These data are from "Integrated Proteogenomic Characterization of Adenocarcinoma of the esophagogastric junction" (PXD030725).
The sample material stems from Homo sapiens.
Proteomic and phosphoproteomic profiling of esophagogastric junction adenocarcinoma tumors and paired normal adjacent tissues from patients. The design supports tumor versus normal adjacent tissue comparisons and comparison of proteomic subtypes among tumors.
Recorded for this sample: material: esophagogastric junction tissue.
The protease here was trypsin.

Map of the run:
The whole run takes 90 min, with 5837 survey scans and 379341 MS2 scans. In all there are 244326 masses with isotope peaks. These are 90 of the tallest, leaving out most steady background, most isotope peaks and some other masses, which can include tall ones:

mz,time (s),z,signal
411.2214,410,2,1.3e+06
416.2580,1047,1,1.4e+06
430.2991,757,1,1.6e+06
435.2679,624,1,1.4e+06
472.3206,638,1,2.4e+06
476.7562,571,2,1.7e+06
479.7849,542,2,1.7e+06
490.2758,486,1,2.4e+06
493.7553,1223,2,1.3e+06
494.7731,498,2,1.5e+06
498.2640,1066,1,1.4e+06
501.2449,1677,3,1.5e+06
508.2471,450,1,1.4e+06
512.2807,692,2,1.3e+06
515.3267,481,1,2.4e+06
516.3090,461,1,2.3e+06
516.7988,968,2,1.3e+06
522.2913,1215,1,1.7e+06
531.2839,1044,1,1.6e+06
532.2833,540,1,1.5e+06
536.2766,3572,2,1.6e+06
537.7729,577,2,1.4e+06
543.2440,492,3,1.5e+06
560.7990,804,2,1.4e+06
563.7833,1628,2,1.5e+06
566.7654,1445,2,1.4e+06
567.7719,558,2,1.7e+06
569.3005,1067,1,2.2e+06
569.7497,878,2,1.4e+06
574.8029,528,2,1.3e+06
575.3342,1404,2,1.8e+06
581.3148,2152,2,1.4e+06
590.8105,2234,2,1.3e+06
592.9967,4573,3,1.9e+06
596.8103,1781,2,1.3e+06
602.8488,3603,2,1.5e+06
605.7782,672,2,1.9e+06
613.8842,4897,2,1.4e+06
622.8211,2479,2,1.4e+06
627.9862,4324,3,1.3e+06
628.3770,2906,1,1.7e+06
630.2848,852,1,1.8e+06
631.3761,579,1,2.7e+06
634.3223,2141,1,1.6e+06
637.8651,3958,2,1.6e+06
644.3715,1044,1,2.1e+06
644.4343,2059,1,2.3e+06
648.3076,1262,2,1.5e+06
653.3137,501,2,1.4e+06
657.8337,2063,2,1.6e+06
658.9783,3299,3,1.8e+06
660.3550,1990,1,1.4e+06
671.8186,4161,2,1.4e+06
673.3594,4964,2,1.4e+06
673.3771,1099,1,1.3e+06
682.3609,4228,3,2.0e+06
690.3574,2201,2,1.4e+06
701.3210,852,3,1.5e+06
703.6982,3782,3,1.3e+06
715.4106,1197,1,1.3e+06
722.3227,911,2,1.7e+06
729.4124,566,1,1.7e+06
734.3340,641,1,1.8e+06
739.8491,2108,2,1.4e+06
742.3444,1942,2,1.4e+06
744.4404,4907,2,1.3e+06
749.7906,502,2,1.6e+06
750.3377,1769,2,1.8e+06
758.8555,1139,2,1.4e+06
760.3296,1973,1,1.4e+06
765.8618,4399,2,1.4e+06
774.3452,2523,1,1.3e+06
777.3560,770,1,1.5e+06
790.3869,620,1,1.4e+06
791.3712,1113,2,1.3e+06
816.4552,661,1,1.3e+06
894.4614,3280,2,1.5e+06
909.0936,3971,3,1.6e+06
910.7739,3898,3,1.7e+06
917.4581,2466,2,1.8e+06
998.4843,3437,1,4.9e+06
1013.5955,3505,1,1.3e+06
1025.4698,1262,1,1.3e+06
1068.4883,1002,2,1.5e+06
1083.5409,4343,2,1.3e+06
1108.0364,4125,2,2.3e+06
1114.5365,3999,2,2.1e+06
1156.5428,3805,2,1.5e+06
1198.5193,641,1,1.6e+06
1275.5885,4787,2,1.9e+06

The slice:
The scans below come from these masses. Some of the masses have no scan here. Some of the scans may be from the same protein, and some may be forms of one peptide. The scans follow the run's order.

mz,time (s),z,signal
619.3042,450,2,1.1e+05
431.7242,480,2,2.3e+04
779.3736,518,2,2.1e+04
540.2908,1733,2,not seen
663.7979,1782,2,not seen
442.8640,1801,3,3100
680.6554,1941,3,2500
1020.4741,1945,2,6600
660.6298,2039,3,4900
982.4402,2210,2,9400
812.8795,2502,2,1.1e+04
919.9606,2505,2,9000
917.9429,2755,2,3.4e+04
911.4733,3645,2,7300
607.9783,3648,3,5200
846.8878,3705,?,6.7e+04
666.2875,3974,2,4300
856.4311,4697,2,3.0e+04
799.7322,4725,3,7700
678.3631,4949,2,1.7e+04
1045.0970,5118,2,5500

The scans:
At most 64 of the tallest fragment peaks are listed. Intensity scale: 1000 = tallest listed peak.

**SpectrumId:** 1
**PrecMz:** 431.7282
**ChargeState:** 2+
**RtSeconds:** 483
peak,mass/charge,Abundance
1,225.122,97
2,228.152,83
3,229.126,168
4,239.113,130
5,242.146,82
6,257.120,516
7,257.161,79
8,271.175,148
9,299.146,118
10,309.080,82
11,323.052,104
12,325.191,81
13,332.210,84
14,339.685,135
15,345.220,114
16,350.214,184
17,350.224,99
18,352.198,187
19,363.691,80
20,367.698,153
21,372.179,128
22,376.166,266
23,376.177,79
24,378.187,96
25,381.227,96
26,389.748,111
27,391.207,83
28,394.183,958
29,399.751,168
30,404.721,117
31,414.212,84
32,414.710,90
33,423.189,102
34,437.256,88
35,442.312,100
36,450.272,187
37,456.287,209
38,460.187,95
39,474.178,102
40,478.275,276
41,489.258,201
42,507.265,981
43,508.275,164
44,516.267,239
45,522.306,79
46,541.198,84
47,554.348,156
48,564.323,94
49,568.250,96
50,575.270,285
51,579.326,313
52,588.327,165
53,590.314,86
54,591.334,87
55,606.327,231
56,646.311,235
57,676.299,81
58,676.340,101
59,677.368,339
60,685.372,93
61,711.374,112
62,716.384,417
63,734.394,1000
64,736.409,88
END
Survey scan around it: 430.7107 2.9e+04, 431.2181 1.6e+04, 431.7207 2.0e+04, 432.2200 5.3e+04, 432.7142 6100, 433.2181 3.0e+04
Ion assignments:
394.183	y3 +HTH
507.265	y4 +I
677.368	y6 +AV
734.394	y7 +G
367.698	y7++
257.120	b4
606.327	b7 +VIH
376.177	y3-H2O
489.258	y4-H2O
716.384	y7-H2O
239.113	b4-H2O
588.327	b7-H2O
229.126	a4
350.214	int VIH
352.198	int IHT
Possible identities: {"GAGAVIHTH": "firm"}
Source protein: Methylthioribulose-1-phosphate dehydratase (APIP, Q96GX9)

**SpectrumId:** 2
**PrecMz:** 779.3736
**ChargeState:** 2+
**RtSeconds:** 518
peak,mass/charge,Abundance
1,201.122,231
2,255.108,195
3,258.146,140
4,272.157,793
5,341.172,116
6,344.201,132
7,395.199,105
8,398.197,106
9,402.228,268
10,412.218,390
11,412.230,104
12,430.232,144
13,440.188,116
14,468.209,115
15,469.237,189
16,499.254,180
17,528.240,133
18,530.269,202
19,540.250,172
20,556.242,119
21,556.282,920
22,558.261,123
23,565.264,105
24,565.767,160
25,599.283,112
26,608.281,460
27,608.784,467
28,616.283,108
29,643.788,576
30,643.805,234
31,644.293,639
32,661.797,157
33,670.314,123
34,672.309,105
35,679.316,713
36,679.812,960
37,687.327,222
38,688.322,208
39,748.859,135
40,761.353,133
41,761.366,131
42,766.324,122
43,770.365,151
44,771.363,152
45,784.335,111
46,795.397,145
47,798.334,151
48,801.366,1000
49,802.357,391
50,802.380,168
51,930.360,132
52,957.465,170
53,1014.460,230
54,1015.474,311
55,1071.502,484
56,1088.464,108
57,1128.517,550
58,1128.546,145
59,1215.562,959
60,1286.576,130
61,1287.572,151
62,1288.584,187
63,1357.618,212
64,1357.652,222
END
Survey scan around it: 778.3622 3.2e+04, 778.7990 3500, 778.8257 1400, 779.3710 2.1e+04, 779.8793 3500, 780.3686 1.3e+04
Ion assignments:
412.230	y3 +HQK
499.254	y4 +S
556.282	y5 +G
687.327	y6 +M
801.366	y7 +N
957.465	y9 +GV
1014.460	y10 +G
1071.502	y11 +G
1128.517	y12 +G
1215.562	y13 +S
608.281	y13++
1286.576	y14 +A
643.805	y14++
1357.618	y15 +A
679.316	y15++
201.122	b2 +TV
272.157	b3 +A
430.232	b5 +AS
258.146	y2-NH3
395.199	y3-NH3
784.335	y7-NH3
556.242	y12-NH3++
599.283	y13-H2O++
670.314	y15-H2O++
412.218	b5-H2O
469.237	b6-H2O
770.365	prec-H2O++
608.784	y13++ M+1
679.812	y15++ M+1
1287.572	y14 M+1
1288.584	y14 M+2
Possible identities: {"TVAASGGGGVNMGSHQK": "firm"}
Source protein: Gamma-adducin (ADD3, Q9UEY8)

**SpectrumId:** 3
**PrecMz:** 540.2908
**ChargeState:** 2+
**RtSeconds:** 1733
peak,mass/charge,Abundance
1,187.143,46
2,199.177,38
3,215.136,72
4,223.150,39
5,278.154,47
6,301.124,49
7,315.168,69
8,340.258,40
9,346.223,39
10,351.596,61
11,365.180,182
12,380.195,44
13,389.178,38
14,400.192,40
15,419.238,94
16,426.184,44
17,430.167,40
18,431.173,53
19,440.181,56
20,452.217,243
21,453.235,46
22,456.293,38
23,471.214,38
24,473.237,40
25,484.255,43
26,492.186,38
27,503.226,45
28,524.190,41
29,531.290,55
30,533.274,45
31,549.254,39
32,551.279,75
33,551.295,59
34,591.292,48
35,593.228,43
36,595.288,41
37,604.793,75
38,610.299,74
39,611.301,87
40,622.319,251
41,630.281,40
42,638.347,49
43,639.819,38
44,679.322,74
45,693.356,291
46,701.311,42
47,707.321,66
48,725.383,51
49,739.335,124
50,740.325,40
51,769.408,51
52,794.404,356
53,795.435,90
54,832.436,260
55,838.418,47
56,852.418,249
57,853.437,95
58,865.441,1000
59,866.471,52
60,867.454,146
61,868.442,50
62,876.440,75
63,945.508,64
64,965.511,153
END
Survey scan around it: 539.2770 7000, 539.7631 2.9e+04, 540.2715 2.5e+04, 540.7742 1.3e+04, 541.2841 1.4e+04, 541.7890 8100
Ion assignments:
278.154	y2 +MK
365.180	y3 +S
452.217	y4 +S
551.279	y5 +V
622.319	y6 +A
693.356	y7 +A
794.404	y8 +T
865.441	y9 +A
215.136	b2 +TL
533.274	y5-H2O
187.143	a2
531.290	prec-H2O++
Possible identities: {"TLATAAVSSMK": "firm"}
Source protein: Gamma-adducin (ADD3, Q9UEY8)

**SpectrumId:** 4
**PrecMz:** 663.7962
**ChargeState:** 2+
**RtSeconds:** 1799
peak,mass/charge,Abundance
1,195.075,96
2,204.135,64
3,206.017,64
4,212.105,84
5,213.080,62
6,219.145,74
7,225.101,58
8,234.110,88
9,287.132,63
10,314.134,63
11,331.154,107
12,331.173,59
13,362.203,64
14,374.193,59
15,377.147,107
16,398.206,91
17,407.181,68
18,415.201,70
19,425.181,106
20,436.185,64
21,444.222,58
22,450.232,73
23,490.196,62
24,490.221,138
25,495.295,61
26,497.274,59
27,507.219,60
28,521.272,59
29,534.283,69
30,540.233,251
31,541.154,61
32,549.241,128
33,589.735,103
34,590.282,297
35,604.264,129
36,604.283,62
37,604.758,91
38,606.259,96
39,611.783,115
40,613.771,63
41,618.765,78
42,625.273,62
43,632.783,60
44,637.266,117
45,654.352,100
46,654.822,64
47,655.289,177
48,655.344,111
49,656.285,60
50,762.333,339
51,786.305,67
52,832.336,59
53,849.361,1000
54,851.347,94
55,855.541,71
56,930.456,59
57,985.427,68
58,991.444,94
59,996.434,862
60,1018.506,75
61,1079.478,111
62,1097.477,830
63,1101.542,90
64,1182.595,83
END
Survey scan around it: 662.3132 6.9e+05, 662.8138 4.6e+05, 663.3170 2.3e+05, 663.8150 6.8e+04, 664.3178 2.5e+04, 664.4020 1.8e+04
Ion assignments:
590.282	y4
762.333	y6 +GD
849.361	y7 +S
425.181	y7++
996.434	y8 +F
1097.477	y9 +T
549.241	y9++
331.154	b3 +TQT
832.336	y7-NH3
540.233	y9-H2O++
604.758	y10-NH3++
212.105	b2-H2O
314.134	b3-NH3
604.264	b6-H2O
Possible identities: {"TQTFSGDFMHR": "firm"}
Source protein: Transmembrane protein 87A (TMEM87A, Q8NBN3)

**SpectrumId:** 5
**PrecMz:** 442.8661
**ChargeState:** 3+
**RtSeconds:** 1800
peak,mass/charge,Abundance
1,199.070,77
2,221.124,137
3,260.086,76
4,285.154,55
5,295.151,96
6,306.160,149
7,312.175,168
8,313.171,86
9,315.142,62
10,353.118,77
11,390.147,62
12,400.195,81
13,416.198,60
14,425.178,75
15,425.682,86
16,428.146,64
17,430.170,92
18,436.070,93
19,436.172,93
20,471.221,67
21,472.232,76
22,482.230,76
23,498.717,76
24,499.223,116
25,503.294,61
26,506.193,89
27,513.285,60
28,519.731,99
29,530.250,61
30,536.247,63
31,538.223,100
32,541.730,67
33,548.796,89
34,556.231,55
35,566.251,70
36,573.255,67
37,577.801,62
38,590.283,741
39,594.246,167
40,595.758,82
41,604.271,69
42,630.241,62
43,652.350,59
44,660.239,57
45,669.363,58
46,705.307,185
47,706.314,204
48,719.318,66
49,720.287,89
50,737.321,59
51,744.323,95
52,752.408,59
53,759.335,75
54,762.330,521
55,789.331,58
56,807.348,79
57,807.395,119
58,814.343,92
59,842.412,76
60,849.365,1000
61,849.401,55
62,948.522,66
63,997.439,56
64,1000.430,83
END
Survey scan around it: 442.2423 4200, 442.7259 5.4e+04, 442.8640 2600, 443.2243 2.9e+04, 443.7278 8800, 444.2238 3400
The same neutral mass as scan 4, at another charge and at about the same time. Shared peaks include that scan's y4, y6 and y7.
Ion assignments:
312.175	y2 +HR
590.283	y4 +FM
705.307	y5 +D
762.330	y6 +G
849.365	y7 +S
498.717	y8++ +F
295.151	y2-NH3
573.255	y4-NH3
744.323	y6-H2O
604.271	b6-H2O
720.287	b7-NH3
260.086	int SGD
Possible identities: {"TQTFSGDFMHR": "firm"}
Source protein: Transmembrane protein 87A (TMEM87A, Q8NBN3)

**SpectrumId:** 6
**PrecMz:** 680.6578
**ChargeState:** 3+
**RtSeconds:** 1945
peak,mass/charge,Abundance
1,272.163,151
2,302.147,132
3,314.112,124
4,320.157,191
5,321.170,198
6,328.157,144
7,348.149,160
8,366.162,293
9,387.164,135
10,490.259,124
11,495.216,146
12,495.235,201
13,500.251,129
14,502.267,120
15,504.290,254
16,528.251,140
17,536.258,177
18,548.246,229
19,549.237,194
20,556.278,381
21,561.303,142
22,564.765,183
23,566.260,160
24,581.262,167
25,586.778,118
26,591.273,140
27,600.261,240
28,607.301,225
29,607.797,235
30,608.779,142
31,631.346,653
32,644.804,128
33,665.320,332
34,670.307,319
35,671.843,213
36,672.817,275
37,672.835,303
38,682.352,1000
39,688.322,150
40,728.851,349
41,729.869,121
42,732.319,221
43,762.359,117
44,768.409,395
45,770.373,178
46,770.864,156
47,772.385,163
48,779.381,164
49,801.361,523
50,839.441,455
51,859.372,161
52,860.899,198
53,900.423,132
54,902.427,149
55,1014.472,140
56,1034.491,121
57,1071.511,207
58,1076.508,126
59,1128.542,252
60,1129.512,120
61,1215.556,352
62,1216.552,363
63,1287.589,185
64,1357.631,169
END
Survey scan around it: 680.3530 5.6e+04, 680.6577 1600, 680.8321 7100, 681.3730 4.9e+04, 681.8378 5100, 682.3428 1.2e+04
Against scan 2, the neutral mass is about 482.22 Da heavier. The peaks in common include that scan's y5, y7, y10, y11, y12, y13 and y15.
Ion assignments:
556.278	y5
801.361	y7 +NM
900.423	y8 +V
1014.472	y10 +GG
1071.511	y11 +G
536.258	y11++
1128.542	y12 +G
564.765	y12++
1215.556	y13 +S
1357.631	y15 +AA
728.851	y16++ +V
779.381	y17++ +T
860.899	y18++ +Y
320.157	b3 +AFT
670.307	y6-NH3
770.373	y17-H2O++
770.864	y17-NH3++
902.427	y19-H2O++
302.147	b3-H2O
566.260	b5-H2O
665.320	b6-H2O
1216.552	y13 M+1
Possible identities: {"AFTYTVAASGGGGVNMGSHQK": "firm"}
Source protein: Gamma-adducin (ADD3, Q9UEY8)

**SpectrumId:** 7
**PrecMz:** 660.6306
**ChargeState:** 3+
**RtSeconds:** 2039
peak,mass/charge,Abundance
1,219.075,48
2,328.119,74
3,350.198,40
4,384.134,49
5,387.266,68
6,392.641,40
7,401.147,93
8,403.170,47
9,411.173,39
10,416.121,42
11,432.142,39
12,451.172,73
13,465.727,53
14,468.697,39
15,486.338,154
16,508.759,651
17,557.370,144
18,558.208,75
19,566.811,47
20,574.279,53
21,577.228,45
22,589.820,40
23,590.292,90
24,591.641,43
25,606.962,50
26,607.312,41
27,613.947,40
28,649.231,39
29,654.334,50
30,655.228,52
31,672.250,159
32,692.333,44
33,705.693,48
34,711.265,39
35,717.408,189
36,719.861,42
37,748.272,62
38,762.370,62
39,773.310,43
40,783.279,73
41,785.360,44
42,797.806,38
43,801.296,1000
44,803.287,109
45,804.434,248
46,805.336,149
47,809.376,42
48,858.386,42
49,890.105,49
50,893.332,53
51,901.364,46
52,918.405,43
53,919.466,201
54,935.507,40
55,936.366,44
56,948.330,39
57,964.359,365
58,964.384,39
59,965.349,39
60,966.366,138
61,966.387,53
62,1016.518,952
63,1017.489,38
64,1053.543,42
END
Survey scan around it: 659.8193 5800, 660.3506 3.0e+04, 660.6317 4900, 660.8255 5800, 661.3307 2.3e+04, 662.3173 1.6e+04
Ion assignments:
387.266	y3 +LVR
486.338	y4 +V
557.370	y5 +A
717.408	y6 +C[Carbamidomethyl]
804.434	y7 +S
919.466	y8 +D
1016.518	y9 +P
508.759	y9++
590.292	y10++ +Y
785.360	y13++ +M[Oxidation]NE
411.173	b4
558.208	b5 +M[Oxidation]
672.250	b6 +N
801.296	b7 +E
401.147	b7++
964.359	b8 +Y
655.228	b6-NH3
328.119	b6-NH3++
783.279	b7-H2O
392.641	b7-NH3++
936.366	a8
Possible identities: {"MAHAM[Oxidation]NEYPDSC[Carbamidomethyl]AVLVR": "fair", "M[Oxidation]AHAMNEYPDSC[Carbamidomethyl]AVLVR": "speculative"}
Localization is not certain.
Source protein: Methylthioribulose-1-phosphate dehydratase (APIP, Q96GX9)

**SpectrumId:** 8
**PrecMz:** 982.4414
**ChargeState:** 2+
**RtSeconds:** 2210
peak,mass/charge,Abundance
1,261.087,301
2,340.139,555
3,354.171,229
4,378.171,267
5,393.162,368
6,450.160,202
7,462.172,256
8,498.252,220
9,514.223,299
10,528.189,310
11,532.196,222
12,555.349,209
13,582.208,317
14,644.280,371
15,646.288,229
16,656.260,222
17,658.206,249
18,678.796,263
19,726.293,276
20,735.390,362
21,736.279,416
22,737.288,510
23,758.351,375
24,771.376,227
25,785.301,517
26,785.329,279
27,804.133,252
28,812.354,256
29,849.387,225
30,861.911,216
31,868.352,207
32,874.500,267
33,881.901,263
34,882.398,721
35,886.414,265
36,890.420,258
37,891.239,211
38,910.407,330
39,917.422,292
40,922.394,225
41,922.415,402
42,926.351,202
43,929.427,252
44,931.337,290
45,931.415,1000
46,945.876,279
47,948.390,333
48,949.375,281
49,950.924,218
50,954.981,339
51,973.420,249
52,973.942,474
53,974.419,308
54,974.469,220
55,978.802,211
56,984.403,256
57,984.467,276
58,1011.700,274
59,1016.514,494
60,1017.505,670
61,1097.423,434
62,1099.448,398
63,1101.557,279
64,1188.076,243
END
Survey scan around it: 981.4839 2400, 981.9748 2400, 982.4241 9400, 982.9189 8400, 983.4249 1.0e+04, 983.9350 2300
Ion assignments:
1016.514	y9
340.139	b3 +MAH
656.260	b6 +AMN
785.301	b7 +E
931.337	b8-NH3
973.942	prec-NH3++
Possible identities: {"MAHAMNEYPDSC[Carbamidomethyl]AVLVR": "good"}
Source protein: Methylthioribulose-1-phosphate dehydratase (APIP, Q96GX9)

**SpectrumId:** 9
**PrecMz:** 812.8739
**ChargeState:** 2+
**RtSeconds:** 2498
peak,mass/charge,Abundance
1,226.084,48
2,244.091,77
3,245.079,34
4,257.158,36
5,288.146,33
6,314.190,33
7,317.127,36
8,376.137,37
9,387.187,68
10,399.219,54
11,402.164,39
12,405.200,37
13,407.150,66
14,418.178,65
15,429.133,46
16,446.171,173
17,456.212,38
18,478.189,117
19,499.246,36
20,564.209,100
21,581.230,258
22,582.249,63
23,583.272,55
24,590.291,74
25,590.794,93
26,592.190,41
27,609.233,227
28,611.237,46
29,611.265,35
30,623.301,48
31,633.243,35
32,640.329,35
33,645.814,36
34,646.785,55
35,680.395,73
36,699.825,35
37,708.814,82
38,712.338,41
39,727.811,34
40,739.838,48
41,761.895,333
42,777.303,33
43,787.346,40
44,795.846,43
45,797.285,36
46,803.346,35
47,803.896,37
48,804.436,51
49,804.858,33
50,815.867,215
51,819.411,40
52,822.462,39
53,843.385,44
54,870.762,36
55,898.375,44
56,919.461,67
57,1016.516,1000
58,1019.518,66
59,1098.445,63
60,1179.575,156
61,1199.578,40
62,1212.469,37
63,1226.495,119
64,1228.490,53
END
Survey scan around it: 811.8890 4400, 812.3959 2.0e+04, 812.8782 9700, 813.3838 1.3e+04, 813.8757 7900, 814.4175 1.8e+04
Relative to scan 8, the neutral mass is about 339.13 Da lighter. Recurring here: scan 8's y9. Shifted by that mass: that scan's b6 to 317.127 (b3 here), b7 to 446.171 (b4 here).
Ion assignments:
804.436	y7
919.461	y8 +D
1016.516	y9 +P
1179.575	y10 +Y
590.291	y10++
317.127	b3 +AMN
446.171	b4 +E
609.233	b5 +Y
257.158	y2-NH3
645.814	y11-H2O++
590.794	y10++ M+1
Possible identities: {"AMNEYPDSC[Carbamidomethyl]AVLVR": "good"}
Source protein: Methylthioribulose-1-phosphate dehydratase (APIP, Q96GX9)

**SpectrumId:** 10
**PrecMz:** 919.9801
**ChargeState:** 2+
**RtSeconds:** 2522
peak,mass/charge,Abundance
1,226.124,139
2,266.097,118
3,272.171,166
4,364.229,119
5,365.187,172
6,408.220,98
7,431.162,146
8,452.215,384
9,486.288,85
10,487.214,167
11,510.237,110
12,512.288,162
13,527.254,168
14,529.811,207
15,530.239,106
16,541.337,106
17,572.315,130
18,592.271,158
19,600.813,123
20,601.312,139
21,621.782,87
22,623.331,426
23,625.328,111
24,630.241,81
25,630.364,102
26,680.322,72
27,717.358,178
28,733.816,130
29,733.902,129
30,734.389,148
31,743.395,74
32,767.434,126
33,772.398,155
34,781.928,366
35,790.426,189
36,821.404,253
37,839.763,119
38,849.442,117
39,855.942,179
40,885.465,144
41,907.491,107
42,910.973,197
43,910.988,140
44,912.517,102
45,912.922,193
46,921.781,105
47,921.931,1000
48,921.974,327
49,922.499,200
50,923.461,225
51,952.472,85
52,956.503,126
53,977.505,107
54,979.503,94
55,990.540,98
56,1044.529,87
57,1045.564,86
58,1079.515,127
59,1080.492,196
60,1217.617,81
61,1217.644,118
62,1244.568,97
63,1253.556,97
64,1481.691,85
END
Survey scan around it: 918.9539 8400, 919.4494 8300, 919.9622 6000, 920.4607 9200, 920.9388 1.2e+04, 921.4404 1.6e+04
Ion assignments:
365.187	y3 +SMK
452.215	y4 +S
733.902	y14++
790.426	y15++ +I
623.331	b5
1045.564	b9
1217.644	b11 +TA
781.928	y15-NH3++
956.503	b8-H2O
772.398	b15-H2O++
910.973	prec-H2O++
Possible identities: {"C[Carbamidomethyl]VIHIHTLATAAVSSMK": "good"}
Source protein: Gamma-adducin (ADD3, Q9UEY8)

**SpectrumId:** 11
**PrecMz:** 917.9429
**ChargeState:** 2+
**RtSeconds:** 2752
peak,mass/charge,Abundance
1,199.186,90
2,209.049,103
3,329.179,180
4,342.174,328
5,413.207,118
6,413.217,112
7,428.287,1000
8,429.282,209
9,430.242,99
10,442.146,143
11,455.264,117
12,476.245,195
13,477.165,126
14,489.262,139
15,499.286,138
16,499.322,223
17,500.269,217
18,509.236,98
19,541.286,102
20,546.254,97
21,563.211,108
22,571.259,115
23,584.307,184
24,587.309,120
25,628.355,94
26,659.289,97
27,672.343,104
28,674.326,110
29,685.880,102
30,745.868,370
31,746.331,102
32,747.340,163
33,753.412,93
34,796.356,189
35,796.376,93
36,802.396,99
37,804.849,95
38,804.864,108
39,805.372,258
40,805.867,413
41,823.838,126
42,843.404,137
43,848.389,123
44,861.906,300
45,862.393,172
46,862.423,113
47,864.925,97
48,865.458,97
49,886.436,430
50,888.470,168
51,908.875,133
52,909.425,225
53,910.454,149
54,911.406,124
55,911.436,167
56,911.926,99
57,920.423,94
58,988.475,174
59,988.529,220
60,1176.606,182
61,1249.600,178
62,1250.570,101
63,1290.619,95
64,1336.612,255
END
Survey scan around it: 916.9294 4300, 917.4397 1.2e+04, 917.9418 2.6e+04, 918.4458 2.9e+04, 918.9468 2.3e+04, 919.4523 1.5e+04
Ion assignments: none
Possible identities: no reliable match

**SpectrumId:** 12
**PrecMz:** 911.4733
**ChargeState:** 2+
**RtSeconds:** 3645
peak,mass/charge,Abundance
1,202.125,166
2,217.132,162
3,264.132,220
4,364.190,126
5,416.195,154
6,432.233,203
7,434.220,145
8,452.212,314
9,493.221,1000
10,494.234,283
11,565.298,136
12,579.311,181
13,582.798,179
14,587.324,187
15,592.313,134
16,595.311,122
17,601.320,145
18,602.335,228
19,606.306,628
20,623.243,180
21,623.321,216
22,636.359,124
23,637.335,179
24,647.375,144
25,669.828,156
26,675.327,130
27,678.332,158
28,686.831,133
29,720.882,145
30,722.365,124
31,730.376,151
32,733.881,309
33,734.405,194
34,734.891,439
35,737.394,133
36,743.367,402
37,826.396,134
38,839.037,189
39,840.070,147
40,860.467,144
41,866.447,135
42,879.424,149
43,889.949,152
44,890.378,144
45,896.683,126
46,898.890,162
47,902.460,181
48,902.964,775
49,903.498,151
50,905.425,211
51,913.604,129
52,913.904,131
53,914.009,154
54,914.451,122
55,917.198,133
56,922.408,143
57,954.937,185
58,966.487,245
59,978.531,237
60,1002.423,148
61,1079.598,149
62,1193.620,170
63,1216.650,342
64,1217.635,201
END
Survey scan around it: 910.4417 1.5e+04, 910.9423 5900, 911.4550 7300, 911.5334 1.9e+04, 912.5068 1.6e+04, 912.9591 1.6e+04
Ion assignments:
452.212	y4
978.531	y10
1079.598	y11 +T
1216.650	y12 +H
733.881	y14++ +HI
493.221	b4
606.306	b5 +I
743.367	b6 +H
565.298	b10++
826.396	b7-H2O
902.460	prec-H2O++
902.964	prec-NH3++
Possible identities: {"C[Pyro-carbamidomethyl]VIHIHTLATAAVSSMK": "speculative"}
Source protein: Gamma-adducin (ADD3, Q9UEY8), if the peptide is right

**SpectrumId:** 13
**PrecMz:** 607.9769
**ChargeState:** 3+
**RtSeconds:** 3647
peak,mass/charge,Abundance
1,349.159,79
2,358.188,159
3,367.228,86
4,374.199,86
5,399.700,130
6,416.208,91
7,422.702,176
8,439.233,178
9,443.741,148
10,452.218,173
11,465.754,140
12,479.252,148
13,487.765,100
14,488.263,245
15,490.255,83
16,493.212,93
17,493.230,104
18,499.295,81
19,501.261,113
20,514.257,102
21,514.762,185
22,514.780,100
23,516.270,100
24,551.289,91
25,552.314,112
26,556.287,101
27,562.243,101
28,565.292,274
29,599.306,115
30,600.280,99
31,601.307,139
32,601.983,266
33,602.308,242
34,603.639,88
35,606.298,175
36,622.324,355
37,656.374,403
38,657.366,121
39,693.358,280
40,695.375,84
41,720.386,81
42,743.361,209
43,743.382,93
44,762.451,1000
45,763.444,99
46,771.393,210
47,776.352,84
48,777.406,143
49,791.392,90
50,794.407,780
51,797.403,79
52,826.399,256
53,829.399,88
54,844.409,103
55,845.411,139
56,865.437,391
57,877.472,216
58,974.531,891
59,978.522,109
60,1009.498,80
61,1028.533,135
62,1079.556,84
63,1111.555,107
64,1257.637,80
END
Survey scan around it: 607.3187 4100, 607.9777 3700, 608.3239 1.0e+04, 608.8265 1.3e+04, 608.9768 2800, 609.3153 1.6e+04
Against scan 10, the neutral mass is about 17.04 Da lighter. The peaks in common include scan 10's y4. Moved by the same mass: scan 10's b5 to 606.298, b9 to 1028.533.
Ion assignments:
452.218	y4
551.289	y5 +V
622.324	y6 +A
693.358	y7 +A
794.407	y8 +T
865.437	y9 +A
978.522	y10 +L
1079.556	y11 +T
493.230	b4
606.298	b5 +I
743.361	b6 +H
844.409	b7 +T
479.252	b8++ +L
1028.533	b9 +A
514.780	b9++
565.292	b10++ +T
826.399	b7-H2O
1111.555	b10-H2O
556.287	b10-H2O++
720.386	b14-H2O++
829.399	b16-H2O++
601.983	prec-H2O+++
602.308	prec-NH3+++
Possible identities: {"C[Pyro-carbamidomethyl]VIHIHTLATAAVSSMK": "fair"}
Source protein: Gamma-adducin (ADD3, Q9UEY8), if the peptide is right

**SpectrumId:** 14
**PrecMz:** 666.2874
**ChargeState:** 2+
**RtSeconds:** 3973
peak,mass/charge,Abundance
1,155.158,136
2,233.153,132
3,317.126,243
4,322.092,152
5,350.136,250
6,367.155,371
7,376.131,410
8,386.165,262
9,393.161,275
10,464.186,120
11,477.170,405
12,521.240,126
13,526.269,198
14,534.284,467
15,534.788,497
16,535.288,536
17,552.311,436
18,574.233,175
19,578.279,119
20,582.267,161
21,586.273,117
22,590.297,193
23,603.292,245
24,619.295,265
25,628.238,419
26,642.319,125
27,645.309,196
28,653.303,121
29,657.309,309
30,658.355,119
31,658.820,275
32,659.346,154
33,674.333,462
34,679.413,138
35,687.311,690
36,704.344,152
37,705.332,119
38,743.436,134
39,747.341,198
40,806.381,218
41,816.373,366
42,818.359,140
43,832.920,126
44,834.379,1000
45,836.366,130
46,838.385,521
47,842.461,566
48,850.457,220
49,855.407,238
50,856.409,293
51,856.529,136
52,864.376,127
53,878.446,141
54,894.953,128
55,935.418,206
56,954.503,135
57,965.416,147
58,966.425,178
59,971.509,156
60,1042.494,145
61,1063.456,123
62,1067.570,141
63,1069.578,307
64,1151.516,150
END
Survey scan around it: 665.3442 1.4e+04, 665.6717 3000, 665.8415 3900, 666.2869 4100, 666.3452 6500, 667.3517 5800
Ion assignments:
367.155	y3 +NAY
855.407	y7
376.131	b3 +SQC[Carbamidomethyl]
477.170	b4 +T
574.233	b5 +P
687.311	b6 +L
834.379	b7 +F
965.416	b8 +M
350.136	y3-NH3
628.238	y5-NH3
838.385	y7-NH3
816.373	b7-H2O
806.381	a7
317.126	int MNA
393.161	int FMN
603.292	int PLFMN
674.333	int PLFMNA
966.425	b8 M+1
Possible identities: {"SQC[Carbamidomethyl]TPLFMNAY": "firm"}
Source protein: Methylthioribulose-1-phosphate dehydratase (APIP, Q96GX9)

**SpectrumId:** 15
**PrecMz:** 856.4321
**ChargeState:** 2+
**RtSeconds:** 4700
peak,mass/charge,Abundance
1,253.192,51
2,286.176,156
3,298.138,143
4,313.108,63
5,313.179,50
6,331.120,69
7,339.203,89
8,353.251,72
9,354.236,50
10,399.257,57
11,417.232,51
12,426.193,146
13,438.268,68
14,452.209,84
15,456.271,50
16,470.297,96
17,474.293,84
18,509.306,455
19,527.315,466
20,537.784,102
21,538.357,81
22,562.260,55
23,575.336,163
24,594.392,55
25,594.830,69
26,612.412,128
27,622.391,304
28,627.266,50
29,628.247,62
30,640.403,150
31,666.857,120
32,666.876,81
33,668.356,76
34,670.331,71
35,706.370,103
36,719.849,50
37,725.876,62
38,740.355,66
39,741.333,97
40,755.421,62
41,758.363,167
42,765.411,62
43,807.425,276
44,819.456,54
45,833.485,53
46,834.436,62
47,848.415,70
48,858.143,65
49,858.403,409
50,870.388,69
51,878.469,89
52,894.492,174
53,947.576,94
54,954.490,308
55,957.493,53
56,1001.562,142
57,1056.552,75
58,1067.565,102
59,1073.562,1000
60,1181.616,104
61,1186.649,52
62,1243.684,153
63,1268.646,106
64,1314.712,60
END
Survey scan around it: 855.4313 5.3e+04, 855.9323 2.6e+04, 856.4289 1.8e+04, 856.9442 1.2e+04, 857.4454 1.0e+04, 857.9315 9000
Ion assignments:
474.293	y4
575.336	y5 +T
706.370	y6 +M
807.425	y7 +T
954.490	y8 +F
1067.565	y9 +L
1181.616	y10 +N
1268.646	y11 +S
331.120	b3 +ENS
758.363	b7
725.876	y13-H2O++
313.108	b3-H2O
426.193	b4-H2O
627.266	b6-H2O
628.247	b6-NH3
740.355	b7-H2O
741.333	b7-NH3
Possible identities: {"ENSLSNLFTMTVEVK": "firm"}
Source protein: Transmembrane protein 87A (TMEM87A, Q8NBN3)
Probable co-eluting peptide: AITIAGIPQSIIEC[Carbamidomethyl]VK (2+), giving b3 286.176, b4 399.257, b5 470.297, b6 527.315, y9 1073.562, y10 1186.649

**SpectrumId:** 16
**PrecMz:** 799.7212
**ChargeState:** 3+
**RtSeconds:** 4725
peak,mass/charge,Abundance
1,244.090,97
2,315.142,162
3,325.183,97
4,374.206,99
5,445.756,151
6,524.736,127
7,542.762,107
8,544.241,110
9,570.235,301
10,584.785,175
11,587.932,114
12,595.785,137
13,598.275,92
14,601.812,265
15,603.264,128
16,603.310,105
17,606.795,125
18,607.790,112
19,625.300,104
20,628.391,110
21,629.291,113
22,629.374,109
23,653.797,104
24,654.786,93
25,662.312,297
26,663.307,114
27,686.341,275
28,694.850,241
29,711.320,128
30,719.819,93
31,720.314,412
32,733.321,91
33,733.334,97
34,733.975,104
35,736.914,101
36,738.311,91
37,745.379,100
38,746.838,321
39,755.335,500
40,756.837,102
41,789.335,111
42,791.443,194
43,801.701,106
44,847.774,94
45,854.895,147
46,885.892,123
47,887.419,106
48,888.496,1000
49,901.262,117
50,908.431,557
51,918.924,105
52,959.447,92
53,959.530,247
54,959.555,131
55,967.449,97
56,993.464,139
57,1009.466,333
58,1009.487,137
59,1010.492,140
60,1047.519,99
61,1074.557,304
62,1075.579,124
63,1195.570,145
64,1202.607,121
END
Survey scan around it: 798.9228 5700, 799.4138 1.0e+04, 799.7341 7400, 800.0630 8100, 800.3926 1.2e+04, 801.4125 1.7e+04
Ion assignments:
628.391	y5
791.443	y6 +Y
888.496	y7 +P
959.530	y8 +A
1074.557	y9 +D
1202.607	y10 +Q
601.812	y10++
694.850	y11++ +W
745.379	y12++ +T
1047.519	y17++
570.235	b5
908.431	b8 +PLQ
1009.487	b9 +T
1195.570	b10 +W
598.275	b10++
662.312	b11++ +Q
719.819	b12++ +D
755.335	b13++ +A
686.341	y11-NH3++
653.797	b11-NH3++
711.320	b12-NH3++
746.838	b13-NH3++
315.142	int WQ
374.206	int PYI
1010.492	b9 M+1
Possible identities: {"TAMHEPLQTWQDAPYIFIVH": "firm"}
Source protein: Transmembrane protein 87A (TMEM87A, Q8NBN3)

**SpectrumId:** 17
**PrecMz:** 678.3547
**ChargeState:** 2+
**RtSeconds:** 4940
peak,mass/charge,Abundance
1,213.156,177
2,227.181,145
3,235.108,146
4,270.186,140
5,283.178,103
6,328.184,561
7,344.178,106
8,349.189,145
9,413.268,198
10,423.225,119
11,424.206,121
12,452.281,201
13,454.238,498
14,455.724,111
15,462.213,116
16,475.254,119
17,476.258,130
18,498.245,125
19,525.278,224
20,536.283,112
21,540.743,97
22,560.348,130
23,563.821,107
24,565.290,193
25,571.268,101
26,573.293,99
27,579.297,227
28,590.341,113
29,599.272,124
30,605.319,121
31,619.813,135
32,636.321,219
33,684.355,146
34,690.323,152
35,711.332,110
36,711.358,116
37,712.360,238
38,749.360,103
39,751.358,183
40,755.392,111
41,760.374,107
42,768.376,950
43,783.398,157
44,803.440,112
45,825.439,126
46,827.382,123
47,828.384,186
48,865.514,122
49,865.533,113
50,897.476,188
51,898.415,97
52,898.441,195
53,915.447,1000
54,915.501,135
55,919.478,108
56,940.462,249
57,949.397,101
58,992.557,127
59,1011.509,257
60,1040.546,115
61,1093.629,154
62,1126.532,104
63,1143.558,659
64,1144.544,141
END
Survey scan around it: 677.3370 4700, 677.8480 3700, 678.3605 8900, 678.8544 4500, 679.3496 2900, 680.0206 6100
Ion assignments:
454.238	y4
525.278	y5 +A
711.358	y6 +W
768.376	y7 +G
915.447	y8 +F
1143.558	y10 +DL
213.156	b2 +LV
328.184	b3 +D
751.358	y7-NH3
898.415	y8-NH3
1011.509	y9-NH3
1126.532	y10-NH3
462.213	int FGWA
475.254	int VDLF
Possible identities: {"LVDLFGWAHLAN": "firm"}
Source protein: Gamma-adducin (ADD3, Q9UEY8)

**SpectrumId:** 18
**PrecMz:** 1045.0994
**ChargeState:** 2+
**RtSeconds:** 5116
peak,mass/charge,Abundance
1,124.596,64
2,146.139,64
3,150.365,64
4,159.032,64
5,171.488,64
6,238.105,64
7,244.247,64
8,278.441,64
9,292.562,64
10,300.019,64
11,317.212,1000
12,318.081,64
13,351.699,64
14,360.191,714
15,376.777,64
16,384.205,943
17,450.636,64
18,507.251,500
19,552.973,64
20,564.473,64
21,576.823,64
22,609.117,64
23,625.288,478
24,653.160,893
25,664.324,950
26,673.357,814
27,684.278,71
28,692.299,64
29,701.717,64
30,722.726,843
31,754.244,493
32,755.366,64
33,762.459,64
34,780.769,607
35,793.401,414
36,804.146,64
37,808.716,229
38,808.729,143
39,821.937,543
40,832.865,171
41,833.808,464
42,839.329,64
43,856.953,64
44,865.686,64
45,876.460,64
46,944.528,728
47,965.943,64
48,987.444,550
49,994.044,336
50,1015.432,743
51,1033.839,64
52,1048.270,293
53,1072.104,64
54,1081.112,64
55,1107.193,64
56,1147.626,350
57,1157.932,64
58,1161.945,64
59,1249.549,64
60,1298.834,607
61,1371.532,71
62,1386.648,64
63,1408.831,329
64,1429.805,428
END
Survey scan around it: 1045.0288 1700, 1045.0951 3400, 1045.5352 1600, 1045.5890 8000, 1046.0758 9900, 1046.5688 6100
Ion assignments:
317.212	y3 +AVK
664.324	b6
1408.831	y14-NH3
Possible identities: {"YKGESVQGALILAELLSAVK": "tentative"}
Source protein: Transmembrane protein 87A (TMEM87A, Q8NBN3), if the peptide is right

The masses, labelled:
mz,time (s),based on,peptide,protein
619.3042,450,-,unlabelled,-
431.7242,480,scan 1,GAGAVIHTH,APIP
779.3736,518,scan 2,TVAASGGGGVNMGSHQK,ADD3
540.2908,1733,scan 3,TLATAAVSSMK,ADD3
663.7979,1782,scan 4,TQTFSGDFMHR,TMEM87A
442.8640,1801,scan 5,TQTFSGDFMHR,TMEM87A
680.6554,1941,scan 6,AFTYTVAASGGGGVNMGSHQK,ADD3
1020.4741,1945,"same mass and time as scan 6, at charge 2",AFTYTVAASGGGGVNMGSHQK,ADD3
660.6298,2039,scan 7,MAHAM[Oxidation]NEYPDSC[Carbamidomethyl]AVLVR (site uncertain),APIP
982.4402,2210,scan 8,MAHAMNEYPDSC[Carbamidomethyl]AVLVR,APIP
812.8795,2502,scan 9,AMNEYPDSC[Carbamidomethyl]AVLVR,APIP
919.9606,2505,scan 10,C[Carbamidomethyl]VIHIHTLATAAVSSMK,ADD3
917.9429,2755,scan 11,unlabelled,-
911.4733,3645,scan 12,C[Pyro-carbamidomethyl]VIHIHTLATAAVSSMK (only a guess),"ADD3, if the peptide is right"
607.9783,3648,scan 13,C[Pyro-carbamidomethyl]VIHIHTLATAAVSSMK (uncertain),"ADD3, if the peptide is right"
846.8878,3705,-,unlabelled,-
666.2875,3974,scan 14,SQC[Carbamidomethyl]TPLFMNAY,APIP
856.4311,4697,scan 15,ENSLSNLFTMTVEVK,TMEM87A
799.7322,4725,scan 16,TAMHEPLQTWQDAPYIFIVH,TMEM87A
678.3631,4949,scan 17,LVDLFGWAHLAN,ADD3
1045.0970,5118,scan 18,YKGESVQGALILAELLSAVK (uncertain),"TMEM87A, if the peptide is right"

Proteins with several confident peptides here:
- Scans 1, 7, 8, 9 and 14: 4 peptides of Methylthioribulose-1-phosphate dehydratase (APIP, Q96GX9). These scans cover residues 95-105, 109-117 and 177-193 of its 242 residues.
- Scans 2, 3, 6, 10 and 17: 5 peptides of Gamma-adducin (ADD3, Q9UEY8). These scans cover residues 147-158, 228-244 and 343-363 of its 706 residues. Scans 12 and 13 may belong here too.
- Scans 4, 5, 15 and 16: 3 peptides of Transmembrane protein 87A (TMEM87A, Q8NBN3). These scans cover residues 134-144, 168-187 and 199-213 of its 555 residues. Scan 18 may belong here too.